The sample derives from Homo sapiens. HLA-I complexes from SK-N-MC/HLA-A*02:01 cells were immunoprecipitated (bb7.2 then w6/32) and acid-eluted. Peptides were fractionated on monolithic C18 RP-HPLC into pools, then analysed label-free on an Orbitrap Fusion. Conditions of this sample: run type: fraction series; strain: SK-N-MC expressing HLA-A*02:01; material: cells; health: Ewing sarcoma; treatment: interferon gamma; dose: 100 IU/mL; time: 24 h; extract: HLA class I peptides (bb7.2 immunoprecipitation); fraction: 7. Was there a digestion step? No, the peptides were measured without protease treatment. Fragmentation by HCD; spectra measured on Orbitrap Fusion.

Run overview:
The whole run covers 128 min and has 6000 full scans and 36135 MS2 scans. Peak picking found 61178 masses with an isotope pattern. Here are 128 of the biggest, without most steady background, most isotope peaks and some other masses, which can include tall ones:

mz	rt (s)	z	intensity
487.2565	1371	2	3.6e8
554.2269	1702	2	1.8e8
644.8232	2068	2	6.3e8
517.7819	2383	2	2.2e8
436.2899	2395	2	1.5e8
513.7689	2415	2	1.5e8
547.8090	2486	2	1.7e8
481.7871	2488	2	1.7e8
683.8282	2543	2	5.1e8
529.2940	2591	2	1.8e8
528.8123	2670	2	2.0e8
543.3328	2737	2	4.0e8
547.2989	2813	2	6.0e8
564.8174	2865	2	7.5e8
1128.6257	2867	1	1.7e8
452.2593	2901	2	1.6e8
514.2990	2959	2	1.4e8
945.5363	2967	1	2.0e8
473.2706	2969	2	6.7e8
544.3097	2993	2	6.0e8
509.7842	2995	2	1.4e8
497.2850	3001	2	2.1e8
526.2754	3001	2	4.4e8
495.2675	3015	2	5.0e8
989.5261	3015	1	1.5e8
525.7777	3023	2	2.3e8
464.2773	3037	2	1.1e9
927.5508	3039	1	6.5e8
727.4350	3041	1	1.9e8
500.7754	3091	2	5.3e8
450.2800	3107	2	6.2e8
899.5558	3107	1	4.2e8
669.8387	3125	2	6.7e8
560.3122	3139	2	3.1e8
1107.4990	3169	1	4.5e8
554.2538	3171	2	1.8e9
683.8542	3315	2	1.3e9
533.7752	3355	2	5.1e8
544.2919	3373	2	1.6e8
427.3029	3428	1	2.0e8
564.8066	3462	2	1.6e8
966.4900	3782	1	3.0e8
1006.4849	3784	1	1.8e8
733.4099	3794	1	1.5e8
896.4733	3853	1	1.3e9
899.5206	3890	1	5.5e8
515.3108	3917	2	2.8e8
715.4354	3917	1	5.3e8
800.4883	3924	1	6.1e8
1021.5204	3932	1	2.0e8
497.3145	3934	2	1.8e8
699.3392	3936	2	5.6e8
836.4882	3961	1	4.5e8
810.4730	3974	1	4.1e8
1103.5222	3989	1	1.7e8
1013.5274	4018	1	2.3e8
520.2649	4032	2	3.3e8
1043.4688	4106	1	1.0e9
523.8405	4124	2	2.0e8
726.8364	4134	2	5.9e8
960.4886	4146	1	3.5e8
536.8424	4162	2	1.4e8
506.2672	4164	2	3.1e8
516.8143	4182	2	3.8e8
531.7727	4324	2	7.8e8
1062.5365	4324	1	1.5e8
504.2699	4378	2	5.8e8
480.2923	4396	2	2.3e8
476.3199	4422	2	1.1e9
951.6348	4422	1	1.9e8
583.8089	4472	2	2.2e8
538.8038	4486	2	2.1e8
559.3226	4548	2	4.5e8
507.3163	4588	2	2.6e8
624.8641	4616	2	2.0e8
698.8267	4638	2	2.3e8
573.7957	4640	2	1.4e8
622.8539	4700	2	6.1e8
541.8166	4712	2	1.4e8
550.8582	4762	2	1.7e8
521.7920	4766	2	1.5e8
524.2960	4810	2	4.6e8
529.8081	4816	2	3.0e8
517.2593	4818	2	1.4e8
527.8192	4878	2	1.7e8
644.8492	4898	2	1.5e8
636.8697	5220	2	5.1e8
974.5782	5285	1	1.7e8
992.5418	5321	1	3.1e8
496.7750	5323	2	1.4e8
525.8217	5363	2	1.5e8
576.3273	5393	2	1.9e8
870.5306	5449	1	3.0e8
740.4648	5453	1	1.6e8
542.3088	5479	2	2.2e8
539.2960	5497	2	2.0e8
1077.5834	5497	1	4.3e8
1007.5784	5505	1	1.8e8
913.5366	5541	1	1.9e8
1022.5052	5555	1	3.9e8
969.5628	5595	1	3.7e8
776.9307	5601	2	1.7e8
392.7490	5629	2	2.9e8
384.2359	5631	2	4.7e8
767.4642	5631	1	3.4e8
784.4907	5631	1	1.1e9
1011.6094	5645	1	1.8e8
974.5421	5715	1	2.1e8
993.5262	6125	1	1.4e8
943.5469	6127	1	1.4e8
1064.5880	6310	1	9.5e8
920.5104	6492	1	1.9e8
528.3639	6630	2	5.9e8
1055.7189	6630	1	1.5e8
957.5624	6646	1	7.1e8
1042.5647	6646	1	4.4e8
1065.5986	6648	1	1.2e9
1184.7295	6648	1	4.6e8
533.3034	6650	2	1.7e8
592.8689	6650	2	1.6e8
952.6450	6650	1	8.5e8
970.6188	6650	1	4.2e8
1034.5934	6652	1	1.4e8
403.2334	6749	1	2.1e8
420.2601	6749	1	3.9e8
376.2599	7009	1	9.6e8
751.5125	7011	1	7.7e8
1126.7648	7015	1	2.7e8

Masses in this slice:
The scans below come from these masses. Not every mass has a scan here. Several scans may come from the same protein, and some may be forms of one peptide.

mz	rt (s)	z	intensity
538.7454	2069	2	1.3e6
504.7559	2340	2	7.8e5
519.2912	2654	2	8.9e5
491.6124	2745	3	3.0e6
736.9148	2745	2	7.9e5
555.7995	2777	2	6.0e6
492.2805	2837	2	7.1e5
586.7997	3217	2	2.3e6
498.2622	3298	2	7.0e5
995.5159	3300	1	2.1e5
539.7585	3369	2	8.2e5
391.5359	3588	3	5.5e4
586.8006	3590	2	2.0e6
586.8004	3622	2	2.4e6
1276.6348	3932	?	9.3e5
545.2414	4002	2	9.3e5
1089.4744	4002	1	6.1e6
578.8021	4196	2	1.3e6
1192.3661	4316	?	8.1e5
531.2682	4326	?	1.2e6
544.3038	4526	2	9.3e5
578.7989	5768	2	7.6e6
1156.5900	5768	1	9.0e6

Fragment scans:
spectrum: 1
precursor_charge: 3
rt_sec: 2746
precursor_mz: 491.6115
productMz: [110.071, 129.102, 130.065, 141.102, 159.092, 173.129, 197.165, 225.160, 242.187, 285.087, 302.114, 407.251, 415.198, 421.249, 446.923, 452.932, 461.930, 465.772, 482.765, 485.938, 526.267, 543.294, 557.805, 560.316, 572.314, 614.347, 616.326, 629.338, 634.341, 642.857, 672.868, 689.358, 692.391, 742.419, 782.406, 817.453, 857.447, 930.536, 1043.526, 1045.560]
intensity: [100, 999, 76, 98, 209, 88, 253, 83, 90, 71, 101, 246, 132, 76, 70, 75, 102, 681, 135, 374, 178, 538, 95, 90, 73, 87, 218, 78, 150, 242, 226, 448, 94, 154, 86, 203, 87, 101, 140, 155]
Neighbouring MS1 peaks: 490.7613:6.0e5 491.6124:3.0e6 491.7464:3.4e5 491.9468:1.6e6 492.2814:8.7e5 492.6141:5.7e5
Explained peaks:
y5+	560.32
y6+	689.36
y7+	817.45
y8+	930.54
y8++	465.77
y9+	1045.56
y10++	616.33
y11++	672.87
b2+	242.19
b4+	543.29
b10++	642.86
b11++	692.39
b2-NH3+	225.16
b4-NH3+	526.27
b10-NH3++	634.34
parent-NH3+++	485.94
WD internal	302.11
IWD internal	415.20
imm. W	159.09
Leading candidate: KIWDLKERTNVA - 99%

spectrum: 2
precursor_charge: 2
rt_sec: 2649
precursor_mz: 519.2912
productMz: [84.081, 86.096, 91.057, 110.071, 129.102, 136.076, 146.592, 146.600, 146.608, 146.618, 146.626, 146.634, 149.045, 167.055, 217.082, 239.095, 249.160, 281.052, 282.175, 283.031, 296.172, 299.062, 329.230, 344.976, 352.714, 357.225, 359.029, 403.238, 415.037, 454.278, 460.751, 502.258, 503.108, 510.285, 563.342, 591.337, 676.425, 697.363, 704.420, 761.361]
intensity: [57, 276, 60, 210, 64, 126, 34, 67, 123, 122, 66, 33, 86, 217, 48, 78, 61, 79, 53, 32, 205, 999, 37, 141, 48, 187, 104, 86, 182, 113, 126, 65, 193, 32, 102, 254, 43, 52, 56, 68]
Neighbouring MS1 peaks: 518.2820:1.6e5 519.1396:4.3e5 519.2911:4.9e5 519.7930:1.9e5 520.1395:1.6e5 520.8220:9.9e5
Explained peaks:
b3+	357.23
b4+	454.28
b5+	591.34
b5++	296.17
b6+	704.42
b6++	352.71
b7++	403.24
b8++	460.75
a3+	329.23
a5+	563.34
a6+	676.43
parent-H2O++	510.29
imm. L/I	86.10
imm. H	110.07
Leading candidate: RSLPHITDV - 99%

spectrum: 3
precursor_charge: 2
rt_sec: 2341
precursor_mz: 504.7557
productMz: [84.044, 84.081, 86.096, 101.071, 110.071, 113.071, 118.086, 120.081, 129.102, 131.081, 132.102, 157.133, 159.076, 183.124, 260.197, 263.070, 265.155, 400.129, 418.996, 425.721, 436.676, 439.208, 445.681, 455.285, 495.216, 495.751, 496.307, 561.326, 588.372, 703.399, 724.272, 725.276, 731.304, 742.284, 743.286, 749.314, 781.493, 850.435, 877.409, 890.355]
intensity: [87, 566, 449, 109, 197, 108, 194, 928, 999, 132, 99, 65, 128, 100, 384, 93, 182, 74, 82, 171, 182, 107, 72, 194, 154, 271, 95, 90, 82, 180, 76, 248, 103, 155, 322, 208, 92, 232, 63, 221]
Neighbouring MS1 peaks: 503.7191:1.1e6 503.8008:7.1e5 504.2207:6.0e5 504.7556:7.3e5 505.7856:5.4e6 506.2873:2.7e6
Explained peaks:
y1+	132.10
y2+	260.20
y5+	588.37
y6+	703.40
y7+	850.44
y7++	425.72
b2+	159.08
b7+	749.31
b8+	877.41
b8++	439.21
b7-H2O+	731.30
a2+	131.08
parent-H2O++	495.75
imm. Q-NH3	84.04
imm. K-NH3	84.08
imm. L/I	86.10
imm. Q	101.07
Leading candidate: GTM[Oxidation]DSQIKI - 99%

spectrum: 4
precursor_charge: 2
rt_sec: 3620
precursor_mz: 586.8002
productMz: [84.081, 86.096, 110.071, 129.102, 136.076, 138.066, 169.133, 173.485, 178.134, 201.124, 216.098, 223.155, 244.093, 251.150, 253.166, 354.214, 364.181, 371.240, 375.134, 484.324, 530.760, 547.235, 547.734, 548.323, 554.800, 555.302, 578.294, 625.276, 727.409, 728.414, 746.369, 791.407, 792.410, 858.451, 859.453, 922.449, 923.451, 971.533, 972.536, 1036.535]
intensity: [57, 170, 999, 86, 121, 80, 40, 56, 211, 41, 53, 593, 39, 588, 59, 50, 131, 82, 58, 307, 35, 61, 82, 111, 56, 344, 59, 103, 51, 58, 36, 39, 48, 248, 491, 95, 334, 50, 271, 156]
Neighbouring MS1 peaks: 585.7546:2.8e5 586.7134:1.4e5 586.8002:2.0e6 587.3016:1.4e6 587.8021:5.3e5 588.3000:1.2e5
Explained peaks:
y4+	548.32
y6+	791.41
y7+	922.45
b2+	251.15
b5+	625.28
y3-CH4SO+	371.24
y4-CH4SO+	484.32
y6-CH4SO+	727.41
y7-CH4SO+	858.45
y8-CH4SO+	971.53
b3-H2O+	364.18
a2+	223.16
parent-CH4SO++	554.80
QD-CO internal	216.10
QD internal	244.09
MQD internal	375.13
imm. L/I	86.10
imm. H	110.07
Leading candidate: HLMQDLRM[Oxidation]L - 90%

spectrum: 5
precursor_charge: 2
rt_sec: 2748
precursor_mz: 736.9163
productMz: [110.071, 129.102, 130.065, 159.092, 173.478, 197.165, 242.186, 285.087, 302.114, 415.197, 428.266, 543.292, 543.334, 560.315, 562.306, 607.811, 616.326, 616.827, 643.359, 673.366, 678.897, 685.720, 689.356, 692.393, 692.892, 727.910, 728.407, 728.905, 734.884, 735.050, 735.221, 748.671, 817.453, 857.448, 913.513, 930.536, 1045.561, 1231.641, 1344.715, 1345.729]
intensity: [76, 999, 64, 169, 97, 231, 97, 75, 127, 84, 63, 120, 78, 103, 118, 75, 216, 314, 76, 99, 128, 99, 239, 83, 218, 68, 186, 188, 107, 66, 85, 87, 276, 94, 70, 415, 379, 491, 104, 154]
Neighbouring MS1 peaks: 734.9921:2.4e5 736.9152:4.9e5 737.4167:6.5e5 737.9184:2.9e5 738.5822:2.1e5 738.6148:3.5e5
Same neutral mass as scan 1, in a different charge state and at about the same time. Shared peaks include that scan's b4+, b11++, y5+, y6+, y7+, y8+, y9+ and y10++.
Explained peaks:
y5+	560.32
y6+	689.36
y7+	817.45
y8+	930.54
y9+	1045.56
y10+	1231.64
y10++	616.33
y11+	1344.72
b2+	242.19
b3+	428.27
b4+	543.29
b7+	913.51
b11++	692.39
y10-NH3++	607.81
parent-H2O++	727.91
parent-NH3++	728.41
WD internal	302.11
IWD internal	415.20
imm. W	159.09
y10++ 13C	616.83
parent-NH3++ 13C	728.91
y11+ 13C	1345.73
Leading candidate: KIWDLKERTNVA - 99%

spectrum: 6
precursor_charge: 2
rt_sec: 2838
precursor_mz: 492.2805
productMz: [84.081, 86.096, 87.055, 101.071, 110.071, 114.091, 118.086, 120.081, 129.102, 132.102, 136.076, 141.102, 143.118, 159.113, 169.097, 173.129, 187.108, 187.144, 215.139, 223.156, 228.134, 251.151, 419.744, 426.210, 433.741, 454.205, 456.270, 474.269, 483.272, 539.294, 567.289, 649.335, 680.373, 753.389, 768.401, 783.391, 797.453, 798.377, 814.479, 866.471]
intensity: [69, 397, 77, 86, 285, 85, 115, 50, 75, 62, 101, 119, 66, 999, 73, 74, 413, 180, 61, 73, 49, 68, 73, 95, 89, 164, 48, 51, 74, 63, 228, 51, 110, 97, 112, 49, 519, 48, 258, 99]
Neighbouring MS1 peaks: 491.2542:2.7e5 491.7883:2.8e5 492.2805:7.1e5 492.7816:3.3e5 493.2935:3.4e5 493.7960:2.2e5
Explained peaks:
y1+	118.09
y7+	797.45
b2+	187.11
b7+	753.39
b8+	866.47
b8++	433.74
b2-H2O+	169.10
a2+	159.11
parent-H2O++	483.27
HI-CO internal	223.16
HI internal	251.15
STQH internal	454.21
imm. L/I	86.10
imm. Q	101.07
imm. H	110.07
Leading candidate: SVSTQHILV - 85%; or anything else - 15%

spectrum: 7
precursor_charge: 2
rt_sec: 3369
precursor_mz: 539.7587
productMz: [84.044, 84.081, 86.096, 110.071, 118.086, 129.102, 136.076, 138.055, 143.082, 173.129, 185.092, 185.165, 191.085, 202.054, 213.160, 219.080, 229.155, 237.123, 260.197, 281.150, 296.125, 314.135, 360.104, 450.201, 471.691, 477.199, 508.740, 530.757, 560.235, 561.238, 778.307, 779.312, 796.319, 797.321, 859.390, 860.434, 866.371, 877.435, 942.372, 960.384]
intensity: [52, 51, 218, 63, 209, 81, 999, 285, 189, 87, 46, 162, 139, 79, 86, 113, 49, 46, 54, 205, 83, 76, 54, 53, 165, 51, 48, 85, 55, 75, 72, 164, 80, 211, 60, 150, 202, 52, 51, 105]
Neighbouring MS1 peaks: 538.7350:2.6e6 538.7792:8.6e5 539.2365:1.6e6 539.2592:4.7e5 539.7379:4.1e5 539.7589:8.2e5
Explained peaks:
y2+	260.20
y7+	860.43
b2+	219.08
a2+	191.09
parent-H2O++	530.76
imm. E-H2O	84.04
imm. K-NH3	84.08
imm. L/I	86.10
Leading candidate: SMDDEIQKL - 90%

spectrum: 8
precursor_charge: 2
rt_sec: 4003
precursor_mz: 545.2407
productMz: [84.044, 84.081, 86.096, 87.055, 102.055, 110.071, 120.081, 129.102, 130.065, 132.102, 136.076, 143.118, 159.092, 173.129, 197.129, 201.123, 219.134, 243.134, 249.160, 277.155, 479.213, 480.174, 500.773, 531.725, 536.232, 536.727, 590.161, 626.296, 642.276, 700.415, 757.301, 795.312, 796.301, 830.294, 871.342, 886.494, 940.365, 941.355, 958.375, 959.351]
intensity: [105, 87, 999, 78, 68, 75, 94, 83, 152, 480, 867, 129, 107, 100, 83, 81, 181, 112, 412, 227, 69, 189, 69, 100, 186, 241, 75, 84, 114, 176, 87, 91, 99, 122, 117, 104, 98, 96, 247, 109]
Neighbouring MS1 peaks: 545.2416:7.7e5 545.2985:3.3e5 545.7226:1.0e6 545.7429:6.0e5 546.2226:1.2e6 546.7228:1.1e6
Explained peaks:
y1+	132.10
y2+	219.13
b2+	277.16
b4+	479.21
b5+	642.28
b6+	757.30
b7+	871.34
b8+	958.38
y2-H2O+	201.12
y7-H2O+	795.31
y7-NH3+	796.30
b8-H2O+	940.37
b8-NH3+	941.36
a2+	249.16
parent-H2O++	536.23
parent-NH3++	536.73
YDNS internal	480.17
imm. L/I	86.10
imm. N	87.06
imm. Y	136.08
Leading candidate: YLSDYDNSL - 99%

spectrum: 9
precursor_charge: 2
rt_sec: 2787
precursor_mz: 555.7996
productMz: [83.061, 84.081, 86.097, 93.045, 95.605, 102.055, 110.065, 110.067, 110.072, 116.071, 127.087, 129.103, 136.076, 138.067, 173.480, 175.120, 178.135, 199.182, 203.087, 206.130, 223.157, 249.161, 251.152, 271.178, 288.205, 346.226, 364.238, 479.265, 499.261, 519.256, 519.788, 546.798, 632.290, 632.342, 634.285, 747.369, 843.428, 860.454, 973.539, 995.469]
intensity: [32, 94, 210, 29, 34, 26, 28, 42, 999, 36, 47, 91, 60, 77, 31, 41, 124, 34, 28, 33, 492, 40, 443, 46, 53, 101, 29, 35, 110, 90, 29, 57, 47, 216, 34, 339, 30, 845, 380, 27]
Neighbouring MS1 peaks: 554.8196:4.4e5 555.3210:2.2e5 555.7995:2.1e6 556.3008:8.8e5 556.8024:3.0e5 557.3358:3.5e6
Explained peaks:
y2+	288.21
y5+	632.34
y6+	747.37
y7+	860.45
y8+	973.54
b2+	251.15
b3+	364.24
b4+	479.27
y2-NH3+	271.18
y7-NH3+	843.43
b3-H2O+	346.23
a2+	223.16
parent-H2O++	546.80
imm. L/I	86.10
imm. E	102.06
imm. H	110.07
Leading candidate: HLLDNTERL - 85%; or LHIDTENLR - 15%
More than one sequence is compatible with the scan.

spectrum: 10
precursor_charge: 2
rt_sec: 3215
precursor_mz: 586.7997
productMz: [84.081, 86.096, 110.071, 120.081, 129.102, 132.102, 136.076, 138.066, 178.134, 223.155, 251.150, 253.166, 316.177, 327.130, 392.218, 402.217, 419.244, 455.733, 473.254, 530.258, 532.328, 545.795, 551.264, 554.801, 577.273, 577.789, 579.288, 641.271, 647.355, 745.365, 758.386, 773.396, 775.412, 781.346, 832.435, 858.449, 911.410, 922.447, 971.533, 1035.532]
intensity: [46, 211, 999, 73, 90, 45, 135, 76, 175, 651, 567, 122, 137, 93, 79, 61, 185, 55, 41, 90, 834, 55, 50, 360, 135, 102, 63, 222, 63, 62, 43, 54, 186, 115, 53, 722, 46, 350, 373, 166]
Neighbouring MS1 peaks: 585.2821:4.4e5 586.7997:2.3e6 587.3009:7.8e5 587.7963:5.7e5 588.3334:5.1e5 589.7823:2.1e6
Explained peaks:
y1+	132.10
y3+	419.24
y4+	532.33
y5+	647.36
y6+	775.41
y7+	922.45
y8+	1035.53
b2+	251.15
b5+	641.27
b7++	455.73
y3-NH3+	402.22
y6-NH3+	758.39
y7-CH4SO+	858.45
y8-CH4SO+	971.53
b5-CH4SO+	577.27
a2+	223.16
parent-CH4SO++	554.80
parent-H2O++	577.79
imm. L/I	86.10
imm. H	110.07
Leading candidate: HLM[Oxidation]QDLRML - 99%

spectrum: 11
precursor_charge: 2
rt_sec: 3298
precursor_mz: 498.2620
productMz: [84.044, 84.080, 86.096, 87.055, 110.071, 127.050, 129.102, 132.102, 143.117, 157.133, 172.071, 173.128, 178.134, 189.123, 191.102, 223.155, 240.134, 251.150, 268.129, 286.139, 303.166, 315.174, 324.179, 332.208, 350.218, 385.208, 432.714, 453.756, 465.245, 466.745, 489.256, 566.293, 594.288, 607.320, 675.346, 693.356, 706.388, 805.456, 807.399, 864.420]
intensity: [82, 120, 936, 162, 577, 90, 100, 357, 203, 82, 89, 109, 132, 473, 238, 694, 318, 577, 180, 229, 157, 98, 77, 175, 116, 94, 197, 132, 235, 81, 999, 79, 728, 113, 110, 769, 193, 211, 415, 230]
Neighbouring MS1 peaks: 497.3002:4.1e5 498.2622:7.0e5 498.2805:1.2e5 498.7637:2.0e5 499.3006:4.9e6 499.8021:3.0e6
Explained peaks:
y1+	132.10
y2+	189.12
y3+	303.17
b2+	251.15
b3+	350.22
b4+	465.25
b5+	594.29
b6+	693.36
b7+	807.40
b8+	864.42
b8++	432.71
y3-NH3+	286.14
y4-NH3+	385.21
b3-H2O+	332.21
b6-H2O+	675.35
a2+	223.16
a5+	566.29
parent-H2O++	489.26
NG internal	172.07
imm. E-H2O	84.04
imm. L/I	86.10
imm. N	87.06
imm. H	110.07
Leading candidate: HIVDEVNGL - 99%

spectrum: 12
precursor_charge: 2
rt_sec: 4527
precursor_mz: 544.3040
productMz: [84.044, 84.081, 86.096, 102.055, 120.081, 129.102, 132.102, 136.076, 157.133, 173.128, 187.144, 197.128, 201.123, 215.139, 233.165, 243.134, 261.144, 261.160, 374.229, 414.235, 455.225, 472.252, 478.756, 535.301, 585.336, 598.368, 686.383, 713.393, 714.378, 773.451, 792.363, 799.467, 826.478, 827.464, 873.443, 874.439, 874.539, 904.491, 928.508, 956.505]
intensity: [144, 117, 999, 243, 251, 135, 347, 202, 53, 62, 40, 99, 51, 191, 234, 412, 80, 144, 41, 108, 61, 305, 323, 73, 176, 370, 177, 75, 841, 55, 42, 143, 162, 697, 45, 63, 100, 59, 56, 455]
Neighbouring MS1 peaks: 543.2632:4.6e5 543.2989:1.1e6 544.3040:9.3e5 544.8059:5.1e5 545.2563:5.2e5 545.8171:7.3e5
Explained peaks:
y1+	132.10
y2+	261.14
y3+	374.23
b4+	472.25
b5+	585.34
b6+	714.38
b7+	827.46
b7++	414.24
b8+	956.51
b8++	478.76
y2-H2O+	243.13
b4-NH3+	455.23
a6+	686.38
a7+	799.47
a8+	928.51
parent-H2O++	535.30
TV-CO internal	173.13
TV internal	201.12
imm. E-H2O	84.04
imm. L/I	86.10
imm. E	102.06
Leading candidate: RTVDLELEL - 90%

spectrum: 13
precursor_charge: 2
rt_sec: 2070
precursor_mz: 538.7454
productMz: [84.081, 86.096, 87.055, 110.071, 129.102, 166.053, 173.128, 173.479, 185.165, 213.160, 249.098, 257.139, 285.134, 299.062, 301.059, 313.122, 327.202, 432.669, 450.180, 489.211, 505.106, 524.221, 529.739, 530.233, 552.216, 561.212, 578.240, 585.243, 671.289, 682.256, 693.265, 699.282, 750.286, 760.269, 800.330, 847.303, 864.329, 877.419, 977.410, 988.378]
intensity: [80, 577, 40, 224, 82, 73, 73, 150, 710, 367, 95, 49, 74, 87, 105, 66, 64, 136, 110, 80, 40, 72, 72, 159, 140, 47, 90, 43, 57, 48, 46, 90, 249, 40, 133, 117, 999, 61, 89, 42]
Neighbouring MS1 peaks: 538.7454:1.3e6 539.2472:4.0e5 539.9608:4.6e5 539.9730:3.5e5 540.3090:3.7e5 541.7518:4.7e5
Explained peaks:
y1+	166.05
y2+	313.12
y3+	450.18
y4+	578.24
y5+	693.27
y6+	750.29
y7+	864.33
y7++	432.67
y8+	977.41
y8++	489.21
b2+	213.16
b3+	327.20
y4-NH3+	561.21
y7-CH4SO+	800.33
y7-NH3+	847.30
a2+	185.17
parent-H2O++	529.74
parent-NH3++	530.23
HF-CO internal	257.14
HF internal	285.13
imm. L/I	86.10
imm. N	87.06
imm. H	110.07
Leading candidate: VLNGDQHFM[Oxidation] - 99%

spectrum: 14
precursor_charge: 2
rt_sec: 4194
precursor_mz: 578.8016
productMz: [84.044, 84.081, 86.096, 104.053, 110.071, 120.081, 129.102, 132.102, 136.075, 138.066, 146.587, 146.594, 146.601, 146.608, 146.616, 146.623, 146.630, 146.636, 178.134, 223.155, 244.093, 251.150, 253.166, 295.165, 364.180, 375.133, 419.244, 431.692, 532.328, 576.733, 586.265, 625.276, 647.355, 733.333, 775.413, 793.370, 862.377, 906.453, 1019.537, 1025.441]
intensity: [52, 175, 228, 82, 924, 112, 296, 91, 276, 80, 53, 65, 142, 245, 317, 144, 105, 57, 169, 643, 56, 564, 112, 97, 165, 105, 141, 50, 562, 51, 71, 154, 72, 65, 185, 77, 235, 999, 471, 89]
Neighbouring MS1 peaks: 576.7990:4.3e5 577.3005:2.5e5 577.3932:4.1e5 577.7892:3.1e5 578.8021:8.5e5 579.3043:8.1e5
Relative to scan 10, this peptide measures about 16.00 Da lighter. The peaks in common include scan 10's b2+, y1+, y3+, y4+, y5+ and y6+. Shifted by that mass: scan 10's b5+ to 625.28, y7+ to 906.45, y8+ to 1019.54.
Explained peaks:
y1+	132.10
y3+	419.24
y4+	532.33
y5+	647.36
y6+	775.41
y7+	906.45
y8+	1019.54
b2+	251.15
b5+	625.28
b3-H2O+	364.18
a2+	223.16
QD internal	244.09
MQD internal	375.13
imm. Q-NH3	84.04
imm. L/I	86.10
imm. M	104.05
imm. H	110.07
Leading candidate: HLMQDLRML - 99%
Apparently also in the isolation window: HLTSM[Oxidation]FEYL (2+, m/z 578.77): y2+ 295.17, b5+ 586.27, b6+ 733.33, b7+ 862.38, b8+ 1025.44

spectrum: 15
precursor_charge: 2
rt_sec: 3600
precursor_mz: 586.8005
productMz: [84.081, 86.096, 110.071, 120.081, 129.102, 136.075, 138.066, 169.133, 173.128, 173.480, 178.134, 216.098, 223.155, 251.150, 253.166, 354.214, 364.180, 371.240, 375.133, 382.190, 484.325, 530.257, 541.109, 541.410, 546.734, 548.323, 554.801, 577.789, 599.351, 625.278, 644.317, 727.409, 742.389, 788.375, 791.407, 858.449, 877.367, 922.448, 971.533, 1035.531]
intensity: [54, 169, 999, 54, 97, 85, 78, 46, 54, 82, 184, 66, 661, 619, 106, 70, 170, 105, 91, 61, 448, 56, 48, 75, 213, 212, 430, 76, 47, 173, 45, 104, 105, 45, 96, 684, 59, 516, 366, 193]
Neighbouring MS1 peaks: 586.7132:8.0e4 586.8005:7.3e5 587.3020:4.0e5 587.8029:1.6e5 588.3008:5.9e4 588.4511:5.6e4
The same precursor as scan 4 and at about the same time. Recurring here: scan 4's b2+, b5+, y4+, y6+ and y7+.
Explained peaks:
y4+	548.32
y6+	791.41
y7+	922.45
y8+	1035.53
b2+	251.15
b3+	382.19
b5+	625.28
y3-CH4SO+	371.24
y4-CH4SO+	484.33
y5-CH4SO+	599.35
y6-CH4SO+	727.41
y7-CH4SO+	858.45
y8-CH4SO+	971.53
b3-H2O+	364.18
a2+	223.16
parent-CH4SO++	554.80
parent-H2O++	577.79
MQD internal	375.13
imm. L/I	86.10
imm. H	110.07
Leading candidate: HLMQDLRM[Oxidation]L - 99%

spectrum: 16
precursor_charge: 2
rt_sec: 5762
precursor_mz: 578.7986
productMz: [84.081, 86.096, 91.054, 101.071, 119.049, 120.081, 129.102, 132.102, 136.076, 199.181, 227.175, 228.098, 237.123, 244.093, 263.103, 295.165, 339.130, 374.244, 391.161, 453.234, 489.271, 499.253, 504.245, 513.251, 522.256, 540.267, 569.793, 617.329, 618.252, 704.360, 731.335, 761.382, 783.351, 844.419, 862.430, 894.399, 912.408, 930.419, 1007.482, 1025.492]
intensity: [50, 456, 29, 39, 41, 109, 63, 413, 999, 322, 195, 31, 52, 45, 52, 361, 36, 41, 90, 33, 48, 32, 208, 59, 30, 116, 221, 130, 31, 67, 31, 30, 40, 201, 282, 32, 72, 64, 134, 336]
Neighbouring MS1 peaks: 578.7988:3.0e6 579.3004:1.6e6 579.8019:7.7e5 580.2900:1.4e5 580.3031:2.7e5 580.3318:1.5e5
Explained peaks:
y1+	132.10
y2+	295.17
y4+	453.23
y5+	540.27
y7+	783.35
y8+	930.42
b2+	227.18
b3+	374.24
b4+	489.27
b5+	617.33
b6+	704.36
b7+	761.38
b8+	862.43
b9+	1025.49
y5-H2O+	522.26
y8-H2O+	912.41
b8-H2O+	844.42
b9-H2O+	1007.48
a2+	199.18
parent-H2O++	569.79
DQ internal	244.09
FD internal	263.10
FDQ internal	391.16
IFDQ internal	504.25
imm. L/I	86.10
imm. Q	101.07
imm. F	120.08
imm. Y	136.08
Leading candidate: LIFDQSGTYL - 99%

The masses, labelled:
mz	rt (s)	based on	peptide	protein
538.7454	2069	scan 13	VLNGDQHFM[Oxidation]	CUL2
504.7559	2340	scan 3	GTM[Oxidation]DSQIKI	PRPF19
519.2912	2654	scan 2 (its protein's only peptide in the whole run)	RSLPHITDV	COMMD3 (rests on one peptide)
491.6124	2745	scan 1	KIWDLKERTNVA	PRPF19
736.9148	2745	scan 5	KIWDLKERTNVA	PRPF19
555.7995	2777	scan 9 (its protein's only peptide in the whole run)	HLLDNTERL	VTI1A (rests on one peptide)
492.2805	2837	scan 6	SVSTQHILV	VPS13A
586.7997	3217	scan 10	HLM[Oxidation]QDLRML	BRIX1
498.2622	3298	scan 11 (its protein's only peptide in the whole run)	HIVDEVNGL	EFTUD2 (rests on one peptide)
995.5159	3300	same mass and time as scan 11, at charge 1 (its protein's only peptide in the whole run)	HIVDEVNGL	EFTUD2 (rests on one peptide)
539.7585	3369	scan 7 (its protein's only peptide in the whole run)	SMDDEIQKL	GFPT1 (rests on one peptide)
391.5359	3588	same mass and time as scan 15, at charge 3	HLMQDLRM[Oxidation]L	BRIX1
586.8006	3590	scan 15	HLMQDLRM[Oxidation]L	BRIX1
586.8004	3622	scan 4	HLMQDLRM[Oxidation]L	BRIX1
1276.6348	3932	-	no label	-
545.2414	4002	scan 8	YLSDYDNSL	VPS13A
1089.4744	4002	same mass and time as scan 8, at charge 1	YLSDYDNSL	VPS13A
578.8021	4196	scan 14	HLMQDLRML	BRIX1
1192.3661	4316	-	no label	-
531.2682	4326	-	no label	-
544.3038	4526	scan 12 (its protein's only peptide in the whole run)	RTVDLELEL	ARFIP2 (rests on one peptide)
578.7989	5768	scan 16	LIFDQSGTYL	PRPF19
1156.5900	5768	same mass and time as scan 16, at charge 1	LIFDQSGTYL	PRPF19

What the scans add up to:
- Scans 1, 3, 5 and 16: 3 peptides of Pre-mRNA-processing factor 19 (PRPF19, Q9UMS4). These scans cover residues 368-386 and 441-450 of its 504 residues.
- Scans 6 and 8: 2 peptides of Intermembrane lipid transfer protein VPS13A (VPS13A, Q96RL7). These scans cover residues 224-232 and 734-742 of its 3174 residues.